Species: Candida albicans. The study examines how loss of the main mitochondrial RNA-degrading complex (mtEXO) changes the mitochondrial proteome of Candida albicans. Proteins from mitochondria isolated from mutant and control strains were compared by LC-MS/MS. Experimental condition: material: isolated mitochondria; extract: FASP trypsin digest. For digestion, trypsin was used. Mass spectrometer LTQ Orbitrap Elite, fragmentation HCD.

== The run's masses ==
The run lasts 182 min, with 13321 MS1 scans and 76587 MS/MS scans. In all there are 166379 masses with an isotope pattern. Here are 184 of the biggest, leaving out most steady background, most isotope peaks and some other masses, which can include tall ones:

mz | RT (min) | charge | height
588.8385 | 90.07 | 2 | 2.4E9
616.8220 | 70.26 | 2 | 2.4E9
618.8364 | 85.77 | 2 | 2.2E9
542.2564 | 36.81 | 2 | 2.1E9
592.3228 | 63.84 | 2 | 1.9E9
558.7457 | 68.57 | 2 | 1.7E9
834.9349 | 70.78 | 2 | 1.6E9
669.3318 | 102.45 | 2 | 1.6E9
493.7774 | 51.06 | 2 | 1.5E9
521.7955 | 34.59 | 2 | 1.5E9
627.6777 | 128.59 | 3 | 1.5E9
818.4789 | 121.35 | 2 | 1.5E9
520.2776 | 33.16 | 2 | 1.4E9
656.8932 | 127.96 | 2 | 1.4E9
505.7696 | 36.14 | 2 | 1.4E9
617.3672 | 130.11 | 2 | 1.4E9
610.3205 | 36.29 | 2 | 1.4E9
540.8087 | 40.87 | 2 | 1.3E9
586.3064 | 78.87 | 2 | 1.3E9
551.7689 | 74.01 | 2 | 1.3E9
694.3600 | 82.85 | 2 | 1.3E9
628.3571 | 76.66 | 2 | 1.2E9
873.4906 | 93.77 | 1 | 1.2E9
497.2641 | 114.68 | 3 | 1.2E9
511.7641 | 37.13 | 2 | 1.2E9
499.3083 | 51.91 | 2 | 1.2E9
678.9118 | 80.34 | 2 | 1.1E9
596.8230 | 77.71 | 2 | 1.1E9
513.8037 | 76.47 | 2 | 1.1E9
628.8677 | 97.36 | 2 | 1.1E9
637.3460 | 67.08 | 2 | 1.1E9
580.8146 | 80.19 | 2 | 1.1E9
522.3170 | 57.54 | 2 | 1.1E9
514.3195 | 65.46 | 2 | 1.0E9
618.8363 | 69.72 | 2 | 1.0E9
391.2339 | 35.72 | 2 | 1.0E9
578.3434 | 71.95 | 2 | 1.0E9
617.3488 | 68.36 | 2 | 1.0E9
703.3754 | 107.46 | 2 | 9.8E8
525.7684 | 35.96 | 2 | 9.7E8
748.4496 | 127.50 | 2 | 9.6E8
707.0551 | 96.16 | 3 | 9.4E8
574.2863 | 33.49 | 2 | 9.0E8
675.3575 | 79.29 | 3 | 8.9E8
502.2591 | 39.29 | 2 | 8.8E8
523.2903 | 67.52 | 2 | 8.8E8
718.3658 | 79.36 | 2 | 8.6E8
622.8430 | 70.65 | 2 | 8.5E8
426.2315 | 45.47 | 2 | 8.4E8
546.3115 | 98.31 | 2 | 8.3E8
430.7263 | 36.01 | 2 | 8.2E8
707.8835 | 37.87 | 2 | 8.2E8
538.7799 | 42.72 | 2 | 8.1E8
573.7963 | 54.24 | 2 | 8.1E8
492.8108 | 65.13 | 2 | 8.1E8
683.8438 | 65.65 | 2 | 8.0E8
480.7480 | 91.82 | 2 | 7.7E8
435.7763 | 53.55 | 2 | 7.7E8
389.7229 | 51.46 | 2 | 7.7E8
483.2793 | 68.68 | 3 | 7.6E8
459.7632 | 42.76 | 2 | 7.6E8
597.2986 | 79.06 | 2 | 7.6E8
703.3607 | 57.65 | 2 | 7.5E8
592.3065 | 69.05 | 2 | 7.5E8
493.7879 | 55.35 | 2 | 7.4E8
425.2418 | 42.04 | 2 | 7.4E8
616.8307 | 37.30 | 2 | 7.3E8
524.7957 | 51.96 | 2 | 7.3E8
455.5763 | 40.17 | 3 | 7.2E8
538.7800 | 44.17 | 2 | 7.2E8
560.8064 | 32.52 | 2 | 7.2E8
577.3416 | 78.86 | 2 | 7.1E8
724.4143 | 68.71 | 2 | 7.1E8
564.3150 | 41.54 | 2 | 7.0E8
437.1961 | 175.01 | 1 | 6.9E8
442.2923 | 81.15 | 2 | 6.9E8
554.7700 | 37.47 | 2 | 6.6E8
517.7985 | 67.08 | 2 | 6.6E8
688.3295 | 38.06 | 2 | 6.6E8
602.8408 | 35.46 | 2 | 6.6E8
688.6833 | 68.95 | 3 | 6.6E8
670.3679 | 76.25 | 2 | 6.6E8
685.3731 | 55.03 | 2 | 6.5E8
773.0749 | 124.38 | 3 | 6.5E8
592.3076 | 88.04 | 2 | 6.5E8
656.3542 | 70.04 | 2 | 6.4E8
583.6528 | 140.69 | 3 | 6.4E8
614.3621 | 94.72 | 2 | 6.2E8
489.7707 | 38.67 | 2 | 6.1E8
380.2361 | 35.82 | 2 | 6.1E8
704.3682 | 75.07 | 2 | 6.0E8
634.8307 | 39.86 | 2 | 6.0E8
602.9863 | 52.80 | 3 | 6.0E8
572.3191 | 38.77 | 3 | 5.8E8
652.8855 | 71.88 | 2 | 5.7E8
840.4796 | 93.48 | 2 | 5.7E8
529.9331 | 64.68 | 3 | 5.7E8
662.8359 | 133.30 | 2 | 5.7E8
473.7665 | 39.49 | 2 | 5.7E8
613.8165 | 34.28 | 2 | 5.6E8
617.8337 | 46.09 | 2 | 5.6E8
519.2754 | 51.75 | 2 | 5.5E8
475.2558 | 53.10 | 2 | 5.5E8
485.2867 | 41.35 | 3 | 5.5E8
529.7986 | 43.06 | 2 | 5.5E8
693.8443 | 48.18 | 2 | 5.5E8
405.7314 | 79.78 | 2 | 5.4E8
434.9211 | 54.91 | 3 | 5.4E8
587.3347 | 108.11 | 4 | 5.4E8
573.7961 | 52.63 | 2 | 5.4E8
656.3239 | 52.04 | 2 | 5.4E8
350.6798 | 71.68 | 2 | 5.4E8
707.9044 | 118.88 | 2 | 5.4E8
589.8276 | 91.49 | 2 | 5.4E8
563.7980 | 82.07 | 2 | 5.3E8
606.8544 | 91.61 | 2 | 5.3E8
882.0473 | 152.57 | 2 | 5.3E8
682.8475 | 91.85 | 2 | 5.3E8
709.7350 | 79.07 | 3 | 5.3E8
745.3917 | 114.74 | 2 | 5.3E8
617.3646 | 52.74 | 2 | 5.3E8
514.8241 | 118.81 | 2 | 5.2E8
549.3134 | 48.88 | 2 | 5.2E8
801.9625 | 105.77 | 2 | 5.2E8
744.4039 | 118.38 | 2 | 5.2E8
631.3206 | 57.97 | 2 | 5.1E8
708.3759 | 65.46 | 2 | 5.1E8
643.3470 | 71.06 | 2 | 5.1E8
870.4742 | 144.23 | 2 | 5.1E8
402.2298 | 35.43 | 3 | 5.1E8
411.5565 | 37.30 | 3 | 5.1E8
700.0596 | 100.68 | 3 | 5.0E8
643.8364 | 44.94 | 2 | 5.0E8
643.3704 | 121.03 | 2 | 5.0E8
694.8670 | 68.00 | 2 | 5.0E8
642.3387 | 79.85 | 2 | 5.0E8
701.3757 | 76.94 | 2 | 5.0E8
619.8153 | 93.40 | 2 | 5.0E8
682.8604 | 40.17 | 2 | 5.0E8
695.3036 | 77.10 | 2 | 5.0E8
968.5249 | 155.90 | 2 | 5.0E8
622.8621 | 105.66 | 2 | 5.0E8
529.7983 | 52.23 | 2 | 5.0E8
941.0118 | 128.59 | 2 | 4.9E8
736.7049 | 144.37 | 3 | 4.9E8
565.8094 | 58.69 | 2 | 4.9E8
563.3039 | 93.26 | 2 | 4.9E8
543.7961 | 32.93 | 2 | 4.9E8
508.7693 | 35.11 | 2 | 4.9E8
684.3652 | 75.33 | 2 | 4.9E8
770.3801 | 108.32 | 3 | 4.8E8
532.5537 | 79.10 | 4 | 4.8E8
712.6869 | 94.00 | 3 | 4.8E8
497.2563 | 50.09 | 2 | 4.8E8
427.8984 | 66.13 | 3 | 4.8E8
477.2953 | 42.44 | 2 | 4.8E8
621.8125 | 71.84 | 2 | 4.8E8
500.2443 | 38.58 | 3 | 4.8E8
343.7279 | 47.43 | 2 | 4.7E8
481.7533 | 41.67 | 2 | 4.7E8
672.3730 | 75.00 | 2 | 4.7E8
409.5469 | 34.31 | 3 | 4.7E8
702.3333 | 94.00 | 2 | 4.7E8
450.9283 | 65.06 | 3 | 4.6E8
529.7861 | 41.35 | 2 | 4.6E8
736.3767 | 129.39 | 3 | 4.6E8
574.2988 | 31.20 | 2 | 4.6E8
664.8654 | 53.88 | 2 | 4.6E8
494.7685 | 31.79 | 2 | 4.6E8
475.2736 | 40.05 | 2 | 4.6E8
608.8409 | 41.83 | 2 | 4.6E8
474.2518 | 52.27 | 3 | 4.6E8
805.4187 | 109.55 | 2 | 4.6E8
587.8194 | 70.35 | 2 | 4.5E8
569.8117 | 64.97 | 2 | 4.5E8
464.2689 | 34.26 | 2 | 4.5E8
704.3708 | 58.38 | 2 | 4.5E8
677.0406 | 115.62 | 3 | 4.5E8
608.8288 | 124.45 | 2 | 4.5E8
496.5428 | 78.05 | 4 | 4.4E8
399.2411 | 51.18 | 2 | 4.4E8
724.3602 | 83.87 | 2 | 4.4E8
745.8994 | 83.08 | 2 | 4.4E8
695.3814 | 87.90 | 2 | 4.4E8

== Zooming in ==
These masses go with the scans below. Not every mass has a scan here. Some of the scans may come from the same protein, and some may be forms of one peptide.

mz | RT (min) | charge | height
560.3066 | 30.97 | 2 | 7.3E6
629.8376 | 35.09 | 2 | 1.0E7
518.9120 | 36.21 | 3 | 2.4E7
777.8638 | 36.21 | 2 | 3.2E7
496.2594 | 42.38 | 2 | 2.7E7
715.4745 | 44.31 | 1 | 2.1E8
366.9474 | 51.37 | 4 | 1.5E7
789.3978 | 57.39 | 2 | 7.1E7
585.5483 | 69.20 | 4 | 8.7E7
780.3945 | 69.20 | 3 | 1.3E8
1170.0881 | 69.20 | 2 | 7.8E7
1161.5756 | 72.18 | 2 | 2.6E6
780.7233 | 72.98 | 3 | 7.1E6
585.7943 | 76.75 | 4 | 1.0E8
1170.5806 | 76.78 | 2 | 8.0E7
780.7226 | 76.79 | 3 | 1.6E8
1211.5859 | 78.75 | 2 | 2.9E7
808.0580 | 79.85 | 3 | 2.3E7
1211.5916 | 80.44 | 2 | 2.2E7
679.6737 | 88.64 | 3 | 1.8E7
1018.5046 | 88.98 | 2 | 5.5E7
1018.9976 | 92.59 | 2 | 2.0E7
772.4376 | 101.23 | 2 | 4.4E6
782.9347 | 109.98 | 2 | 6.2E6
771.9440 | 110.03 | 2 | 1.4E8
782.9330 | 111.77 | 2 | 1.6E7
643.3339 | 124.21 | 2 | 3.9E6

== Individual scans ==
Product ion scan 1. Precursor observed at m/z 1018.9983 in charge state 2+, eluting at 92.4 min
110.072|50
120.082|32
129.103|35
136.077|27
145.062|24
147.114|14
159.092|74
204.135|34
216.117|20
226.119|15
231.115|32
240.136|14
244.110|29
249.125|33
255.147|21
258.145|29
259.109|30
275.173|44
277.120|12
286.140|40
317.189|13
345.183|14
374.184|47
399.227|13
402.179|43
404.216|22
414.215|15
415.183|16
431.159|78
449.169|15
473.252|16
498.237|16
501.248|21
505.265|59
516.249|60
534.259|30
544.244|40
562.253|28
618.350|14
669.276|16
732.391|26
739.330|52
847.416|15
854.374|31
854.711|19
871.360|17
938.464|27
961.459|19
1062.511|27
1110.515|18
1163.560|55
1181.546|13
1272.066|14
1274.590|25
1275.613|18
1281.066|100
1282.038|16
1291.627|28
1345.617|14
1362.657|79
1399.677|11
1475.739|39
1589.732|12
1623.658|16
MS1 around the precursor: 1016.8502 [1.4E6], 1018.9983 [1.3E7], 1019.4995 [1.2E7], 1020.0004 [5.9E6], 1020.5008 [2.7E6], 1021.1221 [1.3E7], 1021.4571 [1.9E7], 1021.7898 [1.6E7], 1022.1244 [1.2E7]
Identified fragments: {"147.114": "y1", "204.135": "y2", "275.173": "y3", "404.216": "y4", "505.265": "y5", "618.350": "y6", "732.391": "y7", "847.416": "y8", "961.459": "y9", "1062.511": "y10", "1163.560": "y11", "1291.627": "y12", "1362.657": "y13", "1475.739": "y14", "277.120": "b2", "449.169": "b4", "562.253": "b5", "129.103": "y1-H2O", "258.145": "y3-NH3", "1274.590": "y12-NH3", "259.109": "b2-H2O", "431.159": "b4-H2O", "544.244": "b5-H2O", "249.125": "a2", "534.259": "a5", "286.140": "internal N(deam)GI", "399.227": "internal N(deam)GII", "120.082": "imm(F)"}
Shortlist:
1) EFN(deam)GIIAQTTNDNITEAGK, firm, 98%

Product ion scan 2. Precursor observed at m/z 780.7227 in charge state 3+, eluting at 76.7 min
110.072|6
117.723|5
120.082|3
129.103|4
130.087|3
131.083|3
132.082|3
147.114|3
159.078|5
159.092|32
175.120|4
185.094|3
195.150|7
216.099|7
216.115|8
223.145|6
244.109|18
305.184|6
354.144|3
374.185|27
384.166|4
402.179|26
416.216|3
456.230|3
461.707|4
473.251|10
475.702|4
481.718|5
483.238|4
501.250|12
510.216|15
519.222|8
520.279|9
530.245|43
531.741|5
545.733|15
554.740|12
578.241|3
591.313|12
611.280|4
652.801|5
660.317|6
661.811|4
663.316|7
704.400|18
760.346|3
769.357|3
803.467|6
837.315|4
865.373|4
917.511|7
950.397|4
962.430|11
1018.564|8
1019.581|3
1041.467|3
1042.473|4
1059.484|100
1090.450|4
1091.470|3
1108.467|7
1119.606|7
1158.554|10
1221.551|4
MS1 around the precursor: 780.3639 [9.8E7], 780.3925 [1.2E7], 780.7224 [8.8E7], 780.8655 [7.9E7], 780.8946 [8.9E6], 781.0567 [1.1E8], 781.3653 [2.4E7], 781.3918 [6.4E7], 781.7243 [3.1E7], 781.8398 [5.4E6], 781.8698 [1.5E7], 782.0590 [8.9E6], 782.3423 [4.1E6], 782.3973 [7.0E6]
Identified fragments: {"147.114": "y1", "305.184": "y3", "520.279": "y5", "591.313": "y6", "704.400": "y7", "803.467": "y8", "917.511": "y9", "1018.564": "y10", "1119.606": "y11", "354.144": "b3", "578.241": "b5", "837.315": "b8", "950.397": "b9", "475.702": "b9^2+", "519.222": "b10^2+", "1108.467": "b11", "554.740": "b11^2+", "1221.551": "b12", "611.280": "b12^2+", "661.811": "b13^2+", "769.357": "b15^2+", "129.103": "y1-H2O", "130.087": "y1-NH3", "416.216": "y4-NH3", "510.216": "b10-H2O^2+", "1090.450": "b11-H2O", "545.733": "b11-H2O^2+", "652.801": "b13-H2O^2+", "760.346": "b15-H2O^2+", "110.072": "imm(H)"}
Shortlist:
1) SEHSHSN(deam)GISALTTNVLASQSAK, good, 95%

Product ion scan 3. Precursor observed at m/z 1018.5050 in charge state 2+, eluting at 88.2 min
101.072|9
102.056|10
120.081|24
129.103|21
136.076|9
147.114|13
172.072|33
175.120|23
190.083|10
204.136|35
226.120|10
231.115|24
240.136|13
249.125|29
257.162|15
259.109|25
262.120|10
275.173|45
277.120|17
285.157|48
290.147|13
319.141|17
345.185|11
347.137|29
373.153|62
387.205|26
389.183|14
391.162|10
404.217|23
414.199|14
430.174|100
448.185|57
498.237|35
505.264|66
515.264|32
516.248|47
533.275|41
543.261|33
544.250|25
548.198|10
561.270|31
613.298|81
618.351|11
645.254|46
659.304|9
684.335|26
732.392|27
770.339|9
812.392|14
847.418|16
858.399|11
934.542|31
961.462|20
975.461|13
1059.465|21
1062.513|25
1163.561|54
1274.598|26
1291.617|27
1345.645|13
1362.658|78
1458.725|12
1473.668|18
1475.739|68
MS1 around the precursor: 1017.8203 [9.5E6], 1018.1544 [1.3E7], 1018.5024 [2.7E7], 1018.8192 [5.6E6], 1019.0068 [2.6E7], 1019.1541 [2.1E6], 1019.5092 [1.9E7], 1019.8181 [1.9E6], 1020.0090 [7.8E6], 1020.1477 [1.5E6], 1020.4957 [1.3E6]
Compared with scan 1, this peptide measures about 0.99 Da lighter. Recurring here: that scan's y7, y8, y9, y10, y11, y12, y13 and y14. Shifted by that mass: scan 1's b4 to 448.185, b5 to 561.270.
Identified fragments: {"147.114": "y1", "204.136": "y2", "275.173": "y3", "404.217": "y4", "505.264": "y5", "618.351": "y6", "732.392": "y7", "847.418": "y8", "961.462": "y9", "1062.513": "y10", "1163.561": "y11", "1291.617": "y12", "1362.658": "y13", "1475.739": "y14", "277.120": "b2", "391.162": "b3", "448.185": "b4", "561.270": "b5", "129.103": "y1-H2O", "257.162": "y3-H2O", "1274.598": "y12-NH3", "1458.725": "y14-NH3", "259.109": "b2-H2O", "373.153": "b3-H2O", "430.174": "b4-H2O", "543.261": "b5-H2O", "102.056": "a1", "249.125": "a2", "533.275": "a5", "172.072": "internal NG", "262.120": "internal FN", "285.157": "internal NGI", "319.141": "internal FNG", "101.072": "imm(Q)", "120.081": "imm(F)"}
Shortlist:
1) EFNGIIAQTTNDNITEAGK, firm, 99%

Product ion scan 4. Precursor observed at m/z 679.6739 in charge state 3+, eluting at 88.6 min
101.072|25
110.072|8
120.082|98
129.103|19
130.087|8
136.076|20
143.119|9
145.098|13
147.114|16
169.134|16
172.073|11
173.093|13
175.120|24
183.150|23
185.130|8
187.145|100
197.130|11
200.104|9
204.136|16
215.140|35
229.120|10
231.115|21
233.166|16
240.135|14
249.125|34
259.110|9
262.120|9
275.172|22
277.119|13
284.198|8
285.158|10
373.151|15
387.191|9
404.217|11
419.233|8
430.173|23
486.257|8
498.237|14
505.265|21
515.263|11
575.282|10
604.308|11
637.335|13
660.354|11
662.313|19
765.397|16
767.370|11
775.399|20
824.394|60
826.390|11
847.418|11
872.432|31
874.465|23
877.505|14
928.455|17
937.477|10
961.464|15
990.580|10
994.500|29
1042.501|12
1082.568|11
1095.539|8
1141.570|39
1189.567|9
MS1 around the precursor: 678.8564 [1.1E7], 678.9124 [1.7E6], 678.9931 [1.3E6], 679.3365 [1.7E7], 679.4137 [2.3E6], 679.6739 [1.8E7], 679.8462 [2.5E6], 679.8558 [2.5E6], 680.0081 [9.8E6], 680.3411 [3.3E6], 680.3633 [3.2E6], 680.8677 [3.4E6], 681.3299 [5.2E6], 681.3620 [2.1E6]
Identified fragments: {"147.114": "y1", "204.136": "y2", "275.172": "y3", "404.217": "y4", "505.265": "y5", "847.418": "y8", "961.464": "y9", "277.119": "b2", "129.103": "y1-H2O", "130.087": "y1-NH3", "387.191": "y4-NH3", "259.110": "b2-H2O", "373.151": "b3-H2O", "430.173": "b4-H2O", "249.125": "a2", "284.198": "internal GII", "285.158": "internal NGI", "101.072": "imm(Q)", "120.082": "imm(F)"}
Shortlist:
1) EFNGIIAQTTNDNITEAGK as its M+1 isotope, good, 90%

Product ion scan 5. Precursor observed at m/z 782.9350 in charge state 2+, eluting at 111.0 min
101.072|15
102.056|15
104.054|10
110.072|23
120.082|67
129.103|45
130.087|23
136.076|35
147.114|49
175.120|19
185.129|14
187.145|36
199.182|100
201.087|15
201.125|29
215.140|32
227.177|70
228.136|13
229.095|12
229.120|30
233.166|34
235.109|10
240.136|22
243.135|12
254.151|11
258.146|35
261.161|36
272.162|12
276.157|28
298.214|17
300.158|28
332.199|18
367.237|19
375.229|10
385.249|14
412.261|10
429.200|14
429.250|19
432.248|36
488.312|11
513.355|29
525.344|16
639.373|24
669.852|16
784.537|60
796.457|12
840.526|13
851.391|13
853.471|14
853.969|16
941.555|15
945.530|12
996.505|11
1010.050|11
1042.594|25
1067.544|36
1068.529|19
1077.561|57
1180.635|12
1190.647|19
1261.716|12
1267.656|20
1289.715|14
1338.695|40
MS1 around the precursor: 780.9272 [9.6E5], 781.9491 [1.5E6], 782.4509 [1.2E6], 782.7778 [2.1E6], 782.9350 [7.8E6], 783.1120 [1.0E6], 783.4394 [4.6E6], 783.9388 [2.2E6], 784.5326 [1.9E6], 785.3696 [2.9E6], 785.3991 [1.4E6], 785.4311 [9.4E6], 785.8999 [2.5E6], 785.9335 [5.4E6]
Identified fragments: {"147.114": "y1", "276.157": "y2", "375.229": "y3", "488.312": "y4", "996.505": "y9", "1067.544": "y10", "1180.635": "y11", "1267.656": "y12", "1338.695": "y13", "669.852": "y13^2+", "227.177": "b2", "298.214": "b3", "385.249": "b4", "1077.561": "b11", "1190.647": "b12", "1289.715": "b13", "129.103": "y1-H2O", "130.087": "y1-NH3", "258.146": "y2-H2O", "367.237": "b4-H2O", "199.182": "a2", "1261.716": "a13", "254.151": "internal IAS-H2O", "272.162": "internal IAS", "102.056": "imm(E)"}
Shortlist:
1) LIASIASNAVDIVEK + a sodium ion in place of a proton (+21.982 Da) (site open), good, 90%

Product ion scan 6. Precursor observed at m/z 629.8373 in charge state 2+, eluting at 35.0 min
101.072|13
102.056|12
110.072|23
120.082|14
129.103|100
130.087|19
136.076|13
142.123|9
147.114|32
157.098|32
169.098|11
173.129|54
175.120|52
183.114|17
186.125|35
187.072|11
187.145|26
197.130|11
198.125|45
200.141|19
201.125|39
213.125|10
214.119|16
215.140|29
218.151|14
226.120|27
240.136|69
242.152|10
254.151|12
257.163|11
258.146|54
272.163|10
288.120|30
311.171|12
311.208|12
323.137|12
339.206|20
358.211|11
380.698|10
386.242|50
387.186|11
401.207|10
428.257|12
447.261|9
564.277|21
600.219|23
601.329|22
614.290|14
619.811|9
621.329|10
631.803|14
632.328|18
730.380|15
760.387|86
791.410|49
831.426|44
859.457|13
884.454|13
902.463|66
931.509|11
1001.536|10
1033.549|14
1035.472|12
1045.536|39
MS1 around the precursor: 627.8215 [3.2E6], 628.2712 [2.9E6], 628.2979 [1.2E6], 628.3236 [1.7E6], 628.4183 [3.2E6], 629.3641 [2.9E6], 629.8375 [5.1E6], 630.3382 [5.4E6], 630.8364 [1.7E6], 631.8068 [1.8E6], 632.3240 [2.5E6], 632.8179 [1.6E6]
Identified fragments: {"147.114": "y1", "218.151": "y2", "386.242": "y4", "601.329": "y6", "730.380": "y7", "831.426": "y8", "902.463": "y9", "1001.536": "y10", "157.098": "b2", "258.146": "b3", "428.257": "b5", "130.087": "y1-NH3", "200.141": "y2-H2O", "201.125": "y2-NH3", "272.163": "y3-NH3", "884.454": "y9-H2O", "240.136": "b3-H2O", "339.206": "b4-H2O", "129.103": "a2", "621.329": "precursor-NH3^2+", "169.098": "internal PA", "401.207": "internal VATE", "102.056": "imm(E)"}
Shortlist:
1) GVTVATETNPAAK, firm, 99%

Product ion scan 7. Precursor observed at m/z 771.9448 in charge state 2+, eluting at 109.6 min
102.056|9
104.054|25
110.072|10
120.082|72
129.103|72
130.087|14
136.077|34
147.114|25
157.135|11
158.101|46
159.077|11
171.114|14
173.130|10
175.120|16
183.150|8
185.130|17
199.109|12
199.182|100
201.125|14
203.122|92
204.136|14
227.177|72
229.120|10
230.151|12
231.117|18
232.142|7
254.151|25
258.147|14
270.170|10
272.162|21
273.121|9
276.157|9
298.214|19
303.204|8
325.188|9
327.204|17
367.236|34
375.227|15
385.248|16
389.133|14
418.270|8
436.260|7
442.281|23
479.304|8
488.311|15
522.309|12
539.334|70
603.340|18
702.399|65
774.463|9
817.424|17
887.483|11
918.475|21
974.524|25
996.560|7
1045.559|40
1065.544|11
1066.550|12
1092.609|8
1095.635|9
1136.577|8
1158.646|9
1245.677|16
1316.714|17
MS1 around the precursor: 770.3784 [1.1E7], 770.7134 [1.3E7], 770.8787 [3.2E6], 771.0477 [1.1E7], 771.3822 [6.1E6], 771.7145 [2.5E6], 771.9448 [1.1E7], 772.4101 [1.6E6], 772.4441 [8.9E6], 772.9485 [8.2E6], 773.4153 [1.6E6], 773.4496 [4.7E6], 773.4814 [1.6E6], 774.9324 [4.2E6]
Against scan 5, the neutral mass is about 21.98 Da lighter. The peaks in common include scan 5's b2, b3, b4, y1, y2, y3 and y4. Moved by the same mass: scan 5's y9 to 974.524, y10 to 1045.559, y11 to 1158.646, y12 to 1245.677, y13 to 1316.714.
Identified fragments: {"147.114": "y1", "276.157": "y2", "375.227": "y3", "488.311": "y4", "603.340": "y5", "887.483": "y8", "974.524": "y9", "1045.559": "y10", "1158.646": "y11", "1245.677": "y12", "1316.714": "y13", "227.177": "b2", "298.214": "b3", "385.248": "b4", "129.103": "y1-H2O", "130.087": "y1-NH3", "258.147": "y2-H2O", "367.236": "b4-H2O", "199.182": "a2", "254.151": "internal IAS-H2O", "272.162": "internal IAS", "273.121": "internal ASN", "102.056": "imm(E)"}
Shortlist:
1) LIASIASNAVDIVEK, firm, 99%
Probable co-eluting peptide: MVPTKPMC(cam)VEAFTDYPPLGR (3+), giving y1 175.120, b2 231.117, y2 232.142, y4 442.281, y5 539.334, y6 702.399, y7 817.424, y8 918.475, y9 1065.544, y10 1136.577

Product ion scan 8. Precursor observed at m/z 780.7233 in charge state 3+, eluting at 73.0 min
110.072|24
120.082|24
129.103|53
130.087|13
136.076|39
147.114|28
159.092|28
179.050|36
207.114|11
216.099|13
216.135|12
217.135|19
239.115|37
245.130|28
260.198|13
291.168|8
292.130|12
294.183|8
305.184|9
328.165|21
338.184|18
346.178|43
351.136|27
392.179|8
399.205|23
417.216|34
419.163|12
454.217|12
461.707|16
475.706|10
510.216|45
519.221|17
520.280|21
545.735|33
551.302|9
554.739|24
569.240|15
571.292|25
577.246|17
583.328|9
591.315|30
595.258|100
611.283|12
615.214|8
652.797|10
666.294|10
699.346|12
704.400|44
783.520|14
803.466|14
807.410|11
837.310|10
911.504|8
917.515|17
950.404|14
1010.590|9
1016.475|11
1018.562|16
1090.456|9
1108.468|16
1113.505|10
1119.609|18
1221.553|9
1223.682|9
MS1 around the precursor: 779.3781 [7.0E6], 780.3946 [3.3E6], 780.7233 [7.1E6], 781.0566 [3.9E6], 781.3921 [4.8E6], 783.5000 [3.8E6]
Same precursor as scan 2, but 4 min earlier. Recurring here: that scan's y3, y5, y6, y7, y8, y9, y10 and y11.
Identified fragments: {"147.114": "y1", "305.184": "y3", "520.280": "y5", "591.315": "y6", "704.400": "y7", "803.466": "y8", "917.515": "y9", "1018.562": "y10", "1119.609": "y11", "837.310": "b8", "419.163": "b8^2+", "950.404": "b9", "475.706": "b9^2+", "519.221": "b10^2+", "1108.468": "b11", "554.739": "b11^2+", "1221.553": "b12", "611.283": "b12^2+", "129.103": "y1-H2O", "130.087": "y1-NH3", "551.302": "y11-H2O^2+", "510.216": "b10-H2O^2+", "1090.456": "b11-H2O", "545.735": "b11-H2O^2+", "652.797": "b13-H2O^2+", "110.072": "imm(H)"}
Shortlist:
1) SEHSHSN(deam)GISALTTNVLASQSAK, good, 85%

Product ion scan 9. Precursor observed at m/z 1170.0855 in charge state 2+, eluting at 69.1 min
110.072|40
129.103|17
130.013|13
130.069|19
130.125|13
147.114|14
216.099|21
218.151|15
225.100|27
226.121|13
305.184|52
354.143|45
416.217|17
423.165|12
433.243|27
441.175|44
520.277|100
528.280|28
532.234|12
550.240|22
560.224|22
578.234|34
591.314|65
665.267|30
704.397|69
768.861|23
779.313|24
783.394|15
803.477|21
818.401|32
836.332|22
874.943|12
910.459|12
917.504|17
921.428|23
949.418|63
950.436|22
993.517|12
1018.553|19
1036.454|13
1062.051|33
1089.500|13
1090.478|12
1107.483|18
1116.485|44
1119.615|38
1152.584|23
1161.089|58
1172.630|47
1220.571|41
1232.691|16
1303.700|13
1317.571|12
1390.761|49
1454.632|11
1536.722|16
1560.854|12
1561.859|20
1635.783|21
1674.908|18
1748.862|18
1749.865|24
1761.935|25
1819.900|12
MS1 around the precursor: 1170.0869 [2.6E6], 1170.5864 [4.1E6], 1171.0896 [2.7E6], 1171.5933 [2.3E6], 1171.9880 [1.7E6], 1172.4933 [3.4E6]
Compared with scan 2, the neutral mass is about 0.99 Da lighter. The peaks in common include that scan's y3, y5, y6, y7, y8, y9, y10 and y11. Moved by the same mass, divided by the ion's charge: that scan's b8 to 836.332, b9 to 949.418, b11 to 1107.483, b12 to 1220.571, b15^2+ to 768.861.
Identified fragments: {"147.114": "y1", "218.151": "y2", "305.184": "y3", "433.243": "y4", "520.277": "y5", "591.314": "y6", "704.397": "y7", "803.477": "y8", "917.504": "y9", "1018.553": "y10", "1119.615": "y11", "1232.691": "y12", "1390.761": "y14", "1560.854": "y16", "1674.908": "y17", "1761.935": "y18", "993.517": "y20^2+", "1062.051": "y21^2+", "354.143": "b3", "441.175": "b4", "578.234": "b5", "665.267": "b6", "779.313": "b7", "836.332": "b8", "949.418": "b9", "1036.454": "b10", "1107.483": "b11", "1220.571": "b12", "1536.722": "b15", "768.861": "b15^2+", "1635.783": "b16", "818.401": "b16^2+", "1748.862": "b17", "874.943": "b17^2+", "1819.900": "b18", "910.459": "b18^2+", "129.103": "y1-H2O", "416.217": "y4-NH3", "423.165": "b4-H2O", "560.224": "b5-H2O", "550.240": "a5", "921.428": "a9", "1161.089": "precursor-H2O^2+", "216.099": "internal TN", "225.100": "internal HS", "110.072": "imm(H)", "1561.859": "y16 isotope", "1749.865": "b17 isotope"}
Shortlist:
1) SEHSHSNGISALTTNVLASQSAK, firm, 99%

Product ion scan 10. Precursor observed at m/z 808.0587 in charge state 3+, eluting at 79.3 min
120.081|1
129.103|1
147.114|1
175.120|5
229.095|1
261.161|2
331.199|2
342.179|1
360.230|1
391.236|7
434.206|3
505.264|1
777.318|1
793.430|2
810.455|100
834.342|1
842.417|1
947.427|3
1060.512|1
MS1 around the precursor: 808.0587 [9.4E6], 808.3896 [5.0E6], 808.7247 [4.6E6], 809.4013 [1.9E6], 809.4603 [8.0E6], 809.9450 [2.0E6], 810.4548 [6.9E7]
Compared with scan 1, the neutral mass is about 385.17 Da heavier. Recurring here: that scan's y1 and y5. Moved by the same mass: scan 1's b4 to 834.342 (b7 here), b5 to 947.427 (b8 here).
Identified fragments: {"147.114": "y1", "505.264": "y5", "777.318": "b6", "834.342": "b7", "947.427": "b8", "1060.512": "b9", "129.103": "y1-H2O", "120.081": "imm(F)"}
Shortlist:
1) NDREFN(deam)GIIAQTTNDNITEAGK, fair, 70%
2) N(deam)DREFNGIIAQTTNDNITEAGK, speculative, 15%
The peaks do not settle the modification site.

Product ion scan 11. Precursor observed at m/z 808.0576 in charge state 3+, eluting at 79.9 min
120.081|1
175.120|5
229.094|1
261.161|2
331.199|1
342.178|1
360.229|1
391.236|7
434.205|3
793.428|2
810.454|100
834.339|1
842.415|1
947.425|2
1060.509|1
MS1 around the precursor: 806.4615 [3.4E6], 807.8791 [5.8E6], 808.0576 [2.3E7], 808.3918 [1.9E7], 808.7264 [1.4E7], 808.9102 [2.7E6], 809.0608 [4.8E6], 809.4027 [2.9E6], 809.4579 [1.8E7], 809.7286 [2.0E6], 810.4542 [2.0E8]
Identified fragments: {"834.339": "b7", "947.425": "b8", "1060.509": "b9", "120.081": "imm(F)"}
Shortlist:
1) NDREFN(deam)GIIAQTTNDNITEAGK, tentative, 45%
2) N(deam)DREFNGIIAQTTNDNITEAGK, speculative, 10%
The peaks do not settle the modification site.

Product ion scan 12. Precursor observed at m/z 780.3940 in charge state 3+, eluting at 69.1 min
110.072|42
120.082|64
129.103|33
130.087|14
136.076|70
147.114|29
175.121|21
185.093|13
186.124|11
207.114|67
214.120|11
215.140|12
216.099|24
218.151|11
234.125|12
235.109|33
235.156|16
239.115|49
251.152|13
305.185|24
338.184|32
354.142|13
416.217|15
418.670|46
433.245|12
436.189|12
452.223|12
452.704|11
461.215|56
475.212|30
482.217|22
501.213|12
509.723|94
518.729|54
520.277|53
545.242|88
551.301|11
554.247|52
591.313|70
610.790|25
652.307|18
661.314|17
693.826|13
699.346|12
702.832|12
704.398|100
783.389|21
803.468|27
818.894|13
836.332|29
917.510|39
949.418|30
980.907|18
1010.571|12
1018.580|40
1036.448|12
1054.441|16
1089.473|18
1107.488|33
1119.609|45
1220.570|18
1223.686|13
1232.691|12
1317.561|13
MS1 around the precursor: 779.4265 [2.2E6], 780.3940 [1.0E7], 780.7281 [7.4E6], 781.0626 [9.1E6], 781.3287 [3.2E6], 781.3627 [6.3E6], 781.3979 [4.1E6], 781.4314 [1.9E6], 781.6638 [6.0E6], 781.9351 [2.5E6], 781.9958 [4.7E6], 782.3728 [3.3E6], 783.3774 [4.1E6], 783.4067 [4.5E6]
The same neutral mass as scan 9, at another charge and at about the same time. Recurring here: that scan's y4, y5, y6, y7, y8, y9, y11 and y12.
Identified fragments: {"147.114": "y1", "218.151": "y2", "305.185": "y3", "433.245": "y4", "520.277": "y5", "591.313": "y6", "704.398": "y7", "803.468": "y8", "917.510": "y9", "1119.609": "y11", "1232.691": "y12", "354.142": "b3", "836.332": "b8", "418.670": "b8^2+", "949.418": "b9", "475.212": "b9^2+", "1036.448": "b10", "518.729": "b10^2+", "1107.488": "b11", "554.247": "b11^2+", "1220.570": "b12", "610.790": "b12^2+", "661.314": "b13^2+", "129.103": "y1-H2O", "130.087": "y1-NH3", "416.217": "y4-NH3", "551.301": "y11-H2O^2+", "509.723": "b10-H2O^2+", "1089.473": "b11-H2O", "545.242": "b11-H2O^2+", "652.307": "b13-H2O^2+", "702.832": "b14-H2O^2+", "186.124": "internal NV-CO", "214.120": "internal NV", "215.140": "internal LT", "216.099": "internal TN", "110.072": "imm(H)"}
Shortlist:
1) SEHSHSNGISALTTNVLASQSAK, firm, 99%

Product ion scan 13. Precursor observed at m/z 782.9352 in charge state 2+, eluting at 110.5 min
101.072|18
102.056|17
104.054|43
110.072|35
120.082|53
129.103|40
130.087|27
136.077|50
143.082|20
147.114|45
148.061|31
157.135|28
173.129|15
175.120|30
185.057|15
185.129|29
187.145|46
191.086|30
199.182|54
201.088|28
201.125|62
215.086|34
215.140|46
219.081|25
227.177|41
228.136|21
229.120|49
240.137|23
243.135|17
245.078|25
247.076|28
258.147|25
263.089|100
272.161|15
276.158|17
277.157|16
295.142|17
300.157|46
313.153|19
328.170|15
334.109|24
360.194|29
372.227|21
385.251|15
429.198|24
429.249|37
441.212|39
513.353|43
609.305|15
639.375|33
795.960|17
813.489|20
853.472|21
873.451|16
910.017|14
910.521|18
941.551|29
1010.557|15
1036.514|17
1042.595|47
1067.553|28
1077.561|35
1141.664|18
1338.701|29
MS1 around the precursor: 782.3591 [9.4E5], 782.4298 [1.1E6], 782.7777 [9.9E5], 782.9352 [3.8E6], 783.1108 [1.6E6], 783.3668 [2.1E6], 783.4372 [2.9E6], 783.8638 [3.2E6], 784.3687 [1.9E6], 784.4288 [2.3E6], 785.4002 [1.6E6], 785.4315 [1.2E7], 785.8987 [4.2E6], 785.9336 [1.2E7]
Identified fragments: {"147.114": "y1", "276.158": "y2", "1067.553": "y10", "1338.701": "y13", "227.177": "b2", "385.251": "b4", "1077.561": "b11", "129.103": "y1-H2O", "130.087": "y1-NH3", "258.147": "y2-H2O", "199.182": "a2", "102.056": "imm(E)"}
Shortlist:
1) LIASIASNAVDIVEK with a sodium ion in place of a proton (+21.982 Da) (unlocalised), tentative, 40%

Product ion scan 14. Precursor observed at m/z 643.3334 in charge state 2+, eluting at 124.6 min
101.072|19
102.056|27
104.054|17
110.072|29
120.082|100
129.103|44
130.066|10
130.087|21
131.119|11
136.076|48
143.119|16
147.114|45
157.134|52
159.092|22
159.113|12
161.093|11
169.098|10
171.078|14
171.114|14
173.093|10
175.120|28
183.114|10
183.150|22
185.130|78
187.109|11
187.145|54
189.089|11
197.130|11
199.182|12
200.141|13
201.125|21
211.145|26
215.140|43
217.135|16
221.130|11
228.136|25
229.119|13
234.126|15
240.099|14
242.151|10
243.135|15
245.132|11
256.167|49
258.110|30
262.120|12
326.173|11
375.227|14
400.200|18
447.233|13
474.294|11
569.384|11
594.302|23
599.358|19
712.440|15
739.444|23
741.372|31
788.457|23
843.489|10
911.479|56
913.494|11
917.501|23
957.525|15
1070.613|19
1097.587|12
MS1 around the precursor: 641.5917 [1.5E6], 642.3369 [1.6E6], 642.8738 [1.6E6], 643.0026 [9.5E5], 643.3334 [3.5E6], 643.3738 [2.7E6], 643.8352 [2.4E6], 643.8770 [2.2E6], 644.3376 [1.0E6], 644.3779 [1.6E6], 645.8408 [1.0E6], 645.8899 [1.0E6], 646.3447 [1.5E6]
Identified fragments: {"175.120": "y1", "447.233": "y5", "594.302": "y6", "741.372": "y7", "911.479": "y9", "1097.587": "y11", "189.089": "b2", "171.078": "b2-H2O", "258.110": "b3-H2O", "161.093": "a2", "120.082": "imm(F)"}
Shortlist:
1) TSSVGLFFGAGSR, firm, 99%
Probable co-eluting peptide: IAALESAGVVVEK (2+), giving y1 147.114, b2 185.130, b3 256.167, y3 375.227, y4 474.294, y8 788.457, y9 917.501

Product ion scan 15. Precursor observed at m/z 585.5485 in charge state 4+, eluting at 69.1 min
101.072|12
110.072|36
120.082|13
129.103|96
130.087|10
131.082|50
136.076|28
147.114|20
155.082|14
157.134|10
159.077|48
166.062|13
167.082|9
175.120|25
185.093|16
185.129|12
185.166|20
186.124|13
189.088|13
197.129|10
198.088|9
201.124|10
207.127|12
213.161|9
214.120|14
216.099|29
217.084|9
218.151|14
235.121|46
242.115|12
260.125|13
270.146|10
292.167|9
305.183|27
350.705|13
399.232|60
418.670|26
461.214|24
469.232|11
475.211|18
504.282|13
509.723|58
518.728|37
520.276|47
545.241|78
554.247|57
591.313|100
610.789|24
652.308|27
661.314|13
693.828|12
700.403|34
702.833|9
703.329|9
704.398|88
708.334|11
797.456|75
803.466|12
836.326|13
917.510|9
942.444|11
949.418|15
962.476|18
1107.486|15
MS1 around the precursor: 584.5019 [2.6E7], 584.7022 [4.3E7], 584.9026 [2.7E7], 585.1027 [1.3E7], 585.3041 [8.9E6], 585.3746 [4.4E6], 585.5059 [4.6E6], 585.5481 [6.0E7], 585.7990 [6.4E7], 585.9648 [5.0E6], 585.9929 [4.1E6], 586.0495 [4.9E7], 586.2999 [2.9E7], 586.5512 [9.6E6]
The same neutral mass as scan 12, in a different charge state and at about the same time. Recurring here: scan 12's y1, y2, y3, y5, y6, y7, y8 and y9.
Identified fragments: {"147.114": "y1", "218.151": "y2", "305.183": "y3", "520.276": "y5", "591.313": "y6", "704.398": "y7", "803.466": "y8", "917.510": "y9", "217.084": "b2", "836.326": "b8", "418.670": "b8^2+", "949.418": "b9", "475.211": "b9^2+", "518.728": "b10^2+", "1107.486": "b11", "554.247": "b11^2+", "610.789": "b12^2+", "661.314": "b13^2+", "129.103": "y1-H2O", "130.087": "y1-NH3", "201.124": "y2-NH3", "509.723": "b10-H2O^2+", "545.241": "b11-H2O^2+", "652.308": "b13-H2O^2+", "702.833": "b14-H2O^2+", "703.329": "b14-NH3^2+", "189.088": "a2", "157.134": "internal AL-CO", "185.129": "internal AL", "185.166": "internal VL-CO", "186.124": "internal NV-CO", "198.088": "internal TN-H2O", "213.161": "internal VL", "214.120": "internal NV", "216.099": "internal TN", "101.072": "imm(Q)", "110.072": "imm(H)"}
Shortlist:
1) SEHSHSNGISALTTNVLASQSAK, firm, 99%
Probable co-eluting peptide: SATPGSSTSIPHPHVTSADYKPPVTIDR (5+), giving b2 159.077, y1 175.120, b3 260.125, y4 504.282, y6 700.403, y7 797.456

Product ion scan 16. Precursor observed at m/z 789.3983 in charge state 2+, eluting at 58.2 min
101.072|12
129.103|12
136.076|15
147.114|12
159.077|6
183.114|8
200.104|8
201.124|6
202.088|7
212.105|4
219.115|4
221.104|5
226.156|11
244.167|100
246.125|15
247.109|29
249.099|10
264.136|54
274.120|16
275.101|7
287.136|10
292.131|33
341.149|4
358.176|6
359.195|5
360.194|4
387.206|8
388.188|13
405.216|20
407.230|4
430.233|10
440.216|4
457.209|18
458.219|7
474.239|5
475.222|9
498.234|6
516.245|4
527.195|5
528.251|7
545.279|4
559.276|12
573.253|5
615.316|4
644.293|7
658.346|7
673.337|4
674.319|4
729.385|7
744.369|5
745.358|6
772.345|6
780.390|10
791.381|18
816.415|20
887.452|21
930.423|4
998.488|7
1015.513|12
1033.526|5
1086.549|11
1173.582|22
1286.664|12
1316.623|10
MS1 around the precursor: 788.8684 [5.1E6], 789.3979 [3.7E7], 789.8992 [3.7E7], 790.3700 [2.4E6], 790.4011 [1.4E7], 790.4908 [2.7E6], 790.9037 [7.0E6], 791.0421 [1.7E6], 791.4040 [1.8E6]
Identified fragments: {"147.114": "y1", "244.167": "y2", "359.195": "y3", "430.233": "y4", "559.276": "y5", "658.346": "y6", "729.385": "y7", "816.415": "y8", "887.452": "y9", "1015.513": "y10", "1086.549": "y11", "1173.582": "y12", "1286.664": "y13", "292.131": "b2", "405.216": "b3", "129.103": "y1-H2O", "226.156": "y2-H2O", "998.488": "y10-NH3", "274.120": "b2-H2O", "387.206": "b3-H2O", "388.188": "b3-NH3", "474.239": "b4-H2O", "475.222": "b4-NH3", "545.279": "b5-H2O", "673.337": "b6-H2O", "674.319": "b6-NH3", "744.369": "b7-H2O", "745.358": "b7-NH3", "1316.623": "b13-H2O", "101.072": "a1", "264.136": "a2", "780.390": "precursor-H2O^2+", "159.077": "internal SA", "183.114": "internal LS-H2O", "200.104": "internal AQ", "201.124": "internal LS", "287.136": "internal SAQ", "358.176": "internal SAQA", "136.076": "imm(Y)"}
Shortlist:
1) QYLSAQASAVEADPK, firm, 99%

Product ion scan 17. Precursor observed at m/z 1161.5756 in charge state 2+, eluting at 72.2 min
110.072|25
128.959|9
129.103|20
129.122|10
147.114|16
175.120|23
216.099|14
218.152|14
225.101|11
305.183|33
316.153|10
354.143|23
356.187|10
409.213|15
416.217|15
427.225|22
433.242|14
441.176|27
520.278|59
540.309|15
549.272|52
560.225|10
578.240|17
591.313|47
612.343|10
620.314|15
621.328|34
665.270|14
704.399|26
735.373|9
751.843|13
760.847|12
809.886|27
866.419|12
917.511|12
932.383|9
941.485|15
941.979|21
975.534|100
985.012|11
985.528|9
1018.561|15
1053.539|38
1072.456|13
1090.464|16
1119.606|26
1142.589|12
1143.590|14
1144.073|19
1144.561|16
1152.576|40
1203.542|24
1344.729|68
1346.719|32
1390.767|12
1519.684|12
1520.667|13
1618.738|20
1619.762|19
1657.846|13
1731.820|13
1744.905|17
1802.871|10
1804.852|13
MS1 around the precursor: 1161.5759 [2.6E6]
Relative to scan 9, the neutral mass is about 17.02 Da lighter. The peaks in common include that scan's y4, y5, y6, y7, y9, y10, y11 and y14. Moved by the same mass: that scan's b9 to 932.383, b11 to 1090.464, b12 to 1203.542, b15 to 1519.684, b16 to 1618.738.
Identified fragments: {"147.114": "y1", "218.152": "y2", "305.183": "y3", "433.242": "y4", "520.278": "y5", "591.313": "y6", "704.399": "y7", "917.511": "y9", "1018.561": "y10", "1119.606": "y11", "1390.767": "y14", "1744.905": "y18", "941.485": "y19^2+", "985.012": "y20^2+", "1053.539": "y21^2+", "354.143": "b3", "441.176": "b4", "578.240": "b5", "665.270": "b6", "932.383": "b9", "1090.464": "b11", "1203.542": "b12", "1519.684": "b15", "1618.738": "b16", "809.886": "b16^2+", "1731.820": "b17", "866.419": "b17^2+", "1802.871": "b18", "129.103": "y1-H2O", "416.217": "y4-NH3", "560.225": "b5-H2O", "1072.456": "b11-H2O", "751.843": "b15-NH3^2+", "1152.576": "precursor-H2O^2+", "216.099": "internal TN", "225.101": "internal HS", "110.072": "imm(H)", "941.979": "y19^2+ isotope"}
Shortlist:
1) SEHSHSN(-nh3)GISALTTNVLASQSAK, fair, 70%

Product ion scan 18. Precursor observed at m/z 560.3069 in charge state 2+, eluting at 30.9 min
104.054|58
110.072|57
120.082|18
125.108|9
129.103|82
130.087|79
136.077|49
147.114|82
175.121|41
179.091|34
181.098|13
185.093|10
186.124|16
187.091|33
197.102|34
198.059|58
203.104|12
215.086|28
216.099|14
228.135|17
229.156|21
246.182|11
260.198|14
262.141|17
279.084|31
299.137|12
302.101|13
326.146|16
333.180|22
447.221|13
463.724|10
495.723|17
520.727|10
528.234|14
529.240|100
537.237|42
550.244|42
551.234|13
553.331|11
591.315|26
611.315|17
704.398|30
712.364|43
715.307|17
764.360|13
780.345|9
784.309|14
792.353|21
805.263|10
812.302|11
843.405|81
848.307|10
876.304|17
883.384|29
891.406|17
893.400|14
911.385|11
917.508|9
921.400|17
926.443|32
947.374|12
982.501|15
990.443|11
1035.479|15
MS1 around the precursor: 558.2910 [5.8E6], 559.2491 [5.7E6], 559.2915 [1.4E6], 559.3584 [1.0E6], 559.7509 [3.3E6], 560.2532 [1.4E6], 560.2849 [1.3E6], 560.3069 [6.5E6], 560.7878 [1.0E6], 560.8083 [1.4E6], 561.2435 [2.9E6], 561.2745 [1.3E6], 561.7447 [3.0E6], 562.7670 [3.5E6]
Relative to scan 9, this peptide measures about 1219.56 Da lighter. The peaks in common include scan 9's y1, y6, y7 and y9.
Identified fragments: {"147.114": "y1", "591.315": "y6", "704.398": "y7", "917.508": "y9", "203.104": "b2", "129.103": "y1-H2O", "130.087": "y1-NH3", "185.093": "b2-H2O", "299.137": "b3-H2O"}
Shortlist:
1) TTNVLASQSAK, fair, 80%

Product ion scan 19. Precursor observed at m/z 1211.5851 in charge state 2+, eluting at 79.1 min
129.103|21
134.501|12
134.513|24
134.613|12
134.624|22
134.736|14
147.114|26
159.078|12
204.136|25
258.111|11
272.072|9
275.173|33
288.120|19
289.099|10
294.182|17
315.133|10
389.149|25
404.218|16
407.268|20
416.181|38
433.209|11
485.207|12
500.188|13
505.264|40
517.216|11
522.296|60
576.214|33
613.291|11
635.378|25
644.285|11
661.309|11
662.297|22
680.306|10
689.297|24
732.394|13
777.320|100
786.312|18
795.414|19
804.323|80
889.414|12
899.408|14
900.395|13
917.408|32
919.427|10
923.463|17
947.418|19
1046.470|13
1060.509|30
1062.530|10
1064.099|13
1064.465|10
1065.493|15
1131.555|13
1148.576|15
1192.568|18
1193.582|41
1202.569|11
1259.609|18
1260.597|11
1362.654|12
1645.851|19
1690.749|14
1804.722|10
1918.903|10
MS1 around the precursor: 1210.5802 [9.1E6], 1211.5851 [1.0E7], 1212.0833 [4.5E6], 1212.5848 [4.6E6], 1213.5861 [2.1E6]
Against scan 1, the neutral mass is about 385.17 Da heavier. Shared peaks include scan 1's y1, y2, y3, y4, y5, y7 and y13. Moved by the same mass: scan 1's b2 to 662.297 (b5 here).
Identified fragments: {"147.114": "y1", "204.136": "y2", "275.173": "y3", "404.218": "y4", "505.264": "y5", "732.394": "y7", "1362.654": "y13", "1645.851": "y16", "662.297": "b5", "777.320": "b6", "1060.509": "b9", "1131.555": "b10", "1259.609": "b11", "129.103": "y1-H2O", "644.285": "b5-H2O", "1065.493": "b19-H2O^2+", "1202.569": "precursor-H2O^2+", "258.111": "internal EAG", "433.209": "internal FN(deam)GI"}
Shortlist:
1) NDREFN(deam)GIIAQTTNDNITEAGK, firm, 99%

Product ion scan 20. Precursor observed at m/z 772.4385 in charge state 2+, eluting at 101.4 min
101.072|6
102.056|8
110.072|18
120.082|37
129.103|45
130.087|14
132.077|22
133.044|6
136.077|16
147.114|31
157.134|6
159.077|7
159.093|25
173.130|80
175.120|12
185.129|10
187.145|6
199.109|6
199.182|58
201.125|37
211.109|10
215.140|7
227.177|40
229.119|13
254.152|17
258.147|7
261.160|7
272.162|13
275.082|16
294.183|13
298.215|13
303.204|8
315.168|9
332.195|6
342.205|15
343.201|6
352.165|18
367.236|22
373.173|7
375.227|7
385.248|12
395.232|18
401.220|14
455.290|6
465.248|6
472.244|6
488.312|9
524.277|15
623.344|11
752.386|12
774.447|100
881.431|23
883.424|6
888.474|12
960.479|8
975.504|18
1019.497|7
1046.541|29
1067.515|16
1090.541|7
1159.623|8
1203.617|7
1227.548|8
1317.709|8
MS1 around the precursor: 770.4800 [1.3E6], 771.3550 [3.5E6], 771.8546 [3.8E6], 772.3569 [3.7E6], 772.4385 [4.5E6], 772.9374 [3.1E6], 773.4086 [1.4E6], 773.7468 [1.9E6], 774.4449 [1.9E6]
Against scan 7, this peptide measures about 0.99 Da heavier. Recurring here: scan 7's b2, b3, b4, y1, y3 and y4. Moved by the same mass: scan 7's y8 to 888.474, y9 to 975.504, y10 to 1046.541, y11 to 1159.623, y13 to 1317.709.
Identified fragments: {"147.114": "y1", "375.227": "y3", "488.312": "y4", "888.474": "y8", "975.504": "y9", "1046.541": "y10", "1159.623": "y11", "1317.709": "y13", "227.177": "b2", "298.215": "b3", "385.248": "b4", "129.103": "y1-H2O", "130.087": "y1-NH3", "258.147": "y2-H2O", "367.236": "b4-H2O", "199.182": "a2", "254.152": "internal IAS-H2O", "272.162": "internal IAS", "342.205": "internal IVE", "343.201": "internal ASIA", "373.173": "internal SN(deam)AV", "102.056": "imm(E)"}
Shortlist:
1) LIASIASN(deam)AVDIVEK, good, 95%

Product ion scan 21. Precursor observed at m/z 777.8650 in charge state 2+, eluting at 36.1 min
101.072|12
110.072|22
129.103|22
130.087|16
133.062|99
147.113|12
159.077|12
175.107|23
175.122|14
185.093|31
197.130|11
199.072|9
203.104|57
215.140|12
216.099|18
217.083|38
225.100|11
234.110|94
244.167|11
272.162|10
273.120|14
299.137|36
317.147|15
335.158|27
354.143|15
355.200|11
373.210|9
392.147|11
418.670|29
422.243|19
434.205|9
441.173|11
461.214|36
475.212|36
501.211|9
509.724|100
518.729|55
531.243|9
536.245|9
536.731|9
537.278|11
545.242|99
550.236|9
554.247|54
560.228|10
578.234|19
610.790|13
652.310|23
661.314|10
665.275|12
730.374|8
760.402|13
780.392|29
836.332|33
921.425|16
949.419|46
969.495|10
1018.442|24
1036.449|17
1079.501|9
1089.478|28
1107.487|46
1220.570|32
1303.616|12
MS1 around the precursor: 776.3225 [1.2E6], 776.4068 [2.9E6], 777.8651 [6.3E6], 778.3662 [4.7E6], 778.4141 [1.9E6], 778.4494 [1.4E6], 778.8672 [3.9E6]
Relative to scan 9, this peptide measures about 784.44 Da lighter. Recurring here: that scan's b3, b4, b5, b8, b9, b10, b11 and b12. Moved by the same mass: scan 9's y9 to 133.062 (y1 here), y10 to 234.110 (y2 here).
Identified fragments: {"133.062": "y1", "234.110": "y2", "335.158": "y3", "217.083": "b2", "354.143": "b3", "441.173": "b4", "578.234": "b5", "836.332": "b8", "418.670": "b8^2+", "949.419": "b9", "475.212": "b9^2+", "1036.449": "b10", "518.729": "b10^2+", "1107.487": "b11", "554.247": "b11^2+", "1220.570": "b12", "610.790": "b12^2+", "661.314": "b13^2+", "216.099": "y2-H2O", "317.147": "y3-H2O", "199.072": "b2-H2O", "560.228": "b5-H2O", "1018.442": "b10-H2O", "509.724": "b10-H2O^2+", "1089.478": "b11-H2O", "545.242": "b11-H2O^2+", "1303.616": "b13-H2O", "652.310": "b13-H2O^2+", "550.236": "a5", "921.425": "a9", "159.077": "internal SA", "175.107": "internal TT-CO", "185.093": "internal TT-H2O", "197.130": "internal LT-H2O", "203.104": "internal TT", "215.140": "internal LT", "225.100": "internal HS", "272.162": "internal ISA", "373.210": "internal SALT", "110.072": "imm(H)"}
Shortlist:
1) SEHSHSNGISALTTN, firm, 99%

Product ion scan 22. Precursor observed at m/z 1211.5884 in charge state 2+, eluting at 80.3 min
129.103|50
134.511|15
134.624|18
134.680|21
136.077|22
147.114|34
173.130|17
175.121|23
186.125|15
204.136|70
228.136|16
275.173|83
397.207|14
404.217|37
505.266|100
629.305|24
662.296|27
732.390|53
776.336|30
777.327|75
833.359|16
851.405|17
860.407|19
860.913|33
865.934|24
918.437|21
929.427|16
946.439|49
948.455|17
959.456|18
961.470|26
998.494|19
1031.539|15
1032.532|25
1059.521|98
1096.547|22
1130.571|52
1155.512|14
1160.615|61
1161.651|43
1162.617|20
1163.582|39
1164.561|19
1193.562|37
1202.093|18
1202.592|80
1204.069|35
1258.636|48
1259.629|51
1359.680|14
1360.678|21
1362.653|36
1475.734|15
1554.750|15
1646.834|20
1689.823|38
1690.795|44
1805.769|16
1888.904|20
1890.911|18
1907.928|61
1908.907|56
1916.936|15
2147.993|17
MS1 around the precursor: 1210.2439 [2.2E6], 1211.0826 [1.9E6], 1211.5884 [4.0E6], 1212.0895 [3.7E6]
Identified fragments: {"147.114": "y1", "204.136": "y2", "275.173": "y3", "404.217": "y4", "505.266": "y5", "732.390": "y7", "961.470": "y9", "1163.582": "y11", "1362.653": "y13", "1475.734": "y14", "1096.547": "y20^2+", "662.296": "b5", "776.336": "b6", "833.359": "b7", "946.439": "b8", "1059.521": "b9", "1130.571": "b10", "1258.636": "b11", "1359.680": "b12", "1689.823": "b15", "1916.936": "b17", "129.103": "y1-H2O", "186.125": "y2-H2O", "929.427": "b8-NH3", "1031.539": "a9", "1202.093": "precursor-H2O^2+", "1202.592": "precursor-NH3^2+", "228.136": "internal NI", "1360.678": "b12 isotope"}
Shortlist:
1) NDREFNGIIAQTTNDNITEAGK as its M+1 isotope, good, 85%

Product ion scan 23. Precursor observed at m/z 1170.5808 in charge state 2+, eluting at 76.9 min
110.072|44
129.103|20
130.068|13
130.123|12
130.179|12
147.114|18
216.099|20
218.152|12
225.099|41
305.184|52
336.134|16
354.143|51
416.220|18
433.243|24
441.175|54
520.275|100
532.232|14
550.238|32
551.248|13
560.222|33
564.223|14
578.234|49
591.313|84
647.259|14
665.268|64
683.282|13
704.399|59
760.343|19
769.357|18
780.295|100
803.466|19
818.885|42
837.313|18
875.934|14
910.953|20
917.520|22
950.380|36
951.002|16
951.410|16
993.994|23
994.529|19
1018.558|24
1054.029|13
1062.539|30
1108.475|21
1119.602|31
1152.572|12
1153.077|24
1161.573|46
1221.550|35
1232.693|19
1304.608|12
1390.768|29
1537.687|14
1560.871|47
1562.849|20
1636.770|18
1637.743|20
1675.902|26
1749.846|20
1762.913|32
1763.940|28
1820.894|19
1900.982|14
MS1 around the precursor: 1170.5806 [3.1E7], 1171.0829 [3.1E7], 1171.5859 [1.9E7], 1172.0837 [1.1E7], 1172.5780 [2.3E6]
The same neutral mass as scan 2, in a different charge state and at about the same time. Recurring here: scan 2's y3, y5, y6, y7, y8, y9, y10 and y11.
Identified fragments: {"147.114": "y1", "218.152": "y2", "305.184": "y3", "433.243": "y4", "520.275": "y5", "591.313": "y6", "704.399": "y7", "803.466": "y8", "917.520": "y9", "1018.558": "y10", "1119.602": "y11", "1232.693": "y12", "1390.768": "y14", "1560.871": "y16", "1675.902": "y17", "1762.913": "y18", "1062.539": "y21^2+", "354.143": "b3", "441.175": "b4", "578.234": "b5", "665.268": "b6", "780.295": "b7", "837.313": "b8", "1108.475": "b11", "1221.550": "b12", "1537.687": "b15", "769.357": "b15^2+", "1636.770": "b16", "818.885": "b16^2+", "1749.846": "b17", "1820.894": "b18", "910.953": "b18^2+", "129.103": "y1-H2O", "416.220": "y4-NH3", "1054.029": "y21-NH3^2+", "336.134": "b3-H2O", "560.222": "b5-H2O", "647.259": "b6-H2O", "1304.608": "b13-H2O", "760.343": "b15-H2O^2+", "550.238": "a5", "1161.573": "precursor-H2O^2+", "216.099": "internal TN", "225.099": "internal HS", "110.072": "imm(H)"}
Shortlist:
1) SEHSHSN(deam)GISALTTNVLASQSAK, firm, 99%

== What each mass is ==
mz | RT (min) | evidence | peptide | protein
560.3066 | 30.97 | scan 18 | TTNVLASQSAK (uncertain) | COR1, if the peptide is right
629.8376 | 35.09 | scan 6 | GVTVATETNPAAK | COR1
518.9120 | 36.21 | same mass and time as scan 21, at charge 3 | SEHSHSNGISALTTN | COR1
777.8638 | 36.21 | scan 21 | SEHSHSNGISALTTN | COR1
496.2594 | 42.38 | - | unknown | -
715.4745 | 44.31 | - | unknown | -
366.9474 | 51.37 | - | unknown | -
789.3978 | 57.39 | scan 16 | QYLSAQASAVEADPK | COR1
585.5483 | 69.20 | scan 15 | SEHSHSNGISALTTNVLASQSAK | COR1
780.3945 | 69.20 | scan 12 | SEHSHSNGISALTTNVLASQSAK | COR1
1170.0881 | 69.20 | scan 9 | SEHSHSNGISALTTNVLASQSAK | COR1
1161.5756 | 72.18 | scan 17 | SEHSHSN(-nh3)GISALTTNVLASQSAK (uncertain) | COR1, if the peptide is right
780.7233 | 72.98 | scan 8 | SEHSHSN(deam)GISALTTNVLASQSAK | COR1
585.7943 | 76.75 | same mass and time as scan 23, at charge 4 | SEHSHSN(deam)GISALTTNVLASQSAK | COR1
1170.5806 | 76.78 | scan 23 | SEHSHSN(deam)GISALTTNVLASQSAK | COR1
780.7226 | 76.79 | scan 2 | SEHSHSN(deam)GISALTTNVLASQSAK | COR1
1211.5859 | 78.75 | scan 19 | NDREFN(deam)GIIAQTTNDNITEAGK | COR1
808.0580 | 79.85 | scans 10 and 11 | NDREFN(deam)GIIAQTTNDNITEAGK (site uncertain) | COR1
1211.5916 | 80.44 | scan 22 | NDREFNGIIAQTTNDNITEAGK as its M+1 isotope | COR1
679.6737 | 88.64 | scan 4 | EFNGIIAQTTNDNITEAGK as its M+1 isotope | COR1
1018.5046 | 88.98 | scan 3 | EFNGIIAQTTNDNITEAGK | COR1
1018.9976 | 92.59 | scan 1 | EFN(deam)GIIAQTTNDNITEAGK | COR1
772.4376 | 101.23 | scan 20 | LIASIASN(deam)AVDIVEK | COR1
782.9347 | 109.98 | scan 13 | LIASIASNAVDIVEK, carrying a sodium ion in place of a proton (+21.982 Da) at an undetermined site (only a guess) | COR1, if the peptide is right
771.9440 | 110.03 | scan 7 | LIASIASNAVDIVEK | COR1
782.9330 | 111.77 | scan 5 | LIASIASNAVDIVEK plus a sodium ion in place of a proton (+21.982 Da), site not determined | COR1
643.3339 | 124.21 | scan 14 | TSSVGLFFGAGSR | COR1

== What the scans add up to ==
- Scans 1, 2, 3, 4, 5, 6, 7, 8, 9, 10, 12, 14, 15, 16, 19, 20, 21, 22 and 23: 8 peptides of Cytochrome b-c1 complex reductase subunit, mitochondrial (COR1, A0A1D8PP59). These scans cover residues 29-77, 85-121 and 129-143 of its 439 residues. Scans 11, 13, 17 and 18 may belong here too.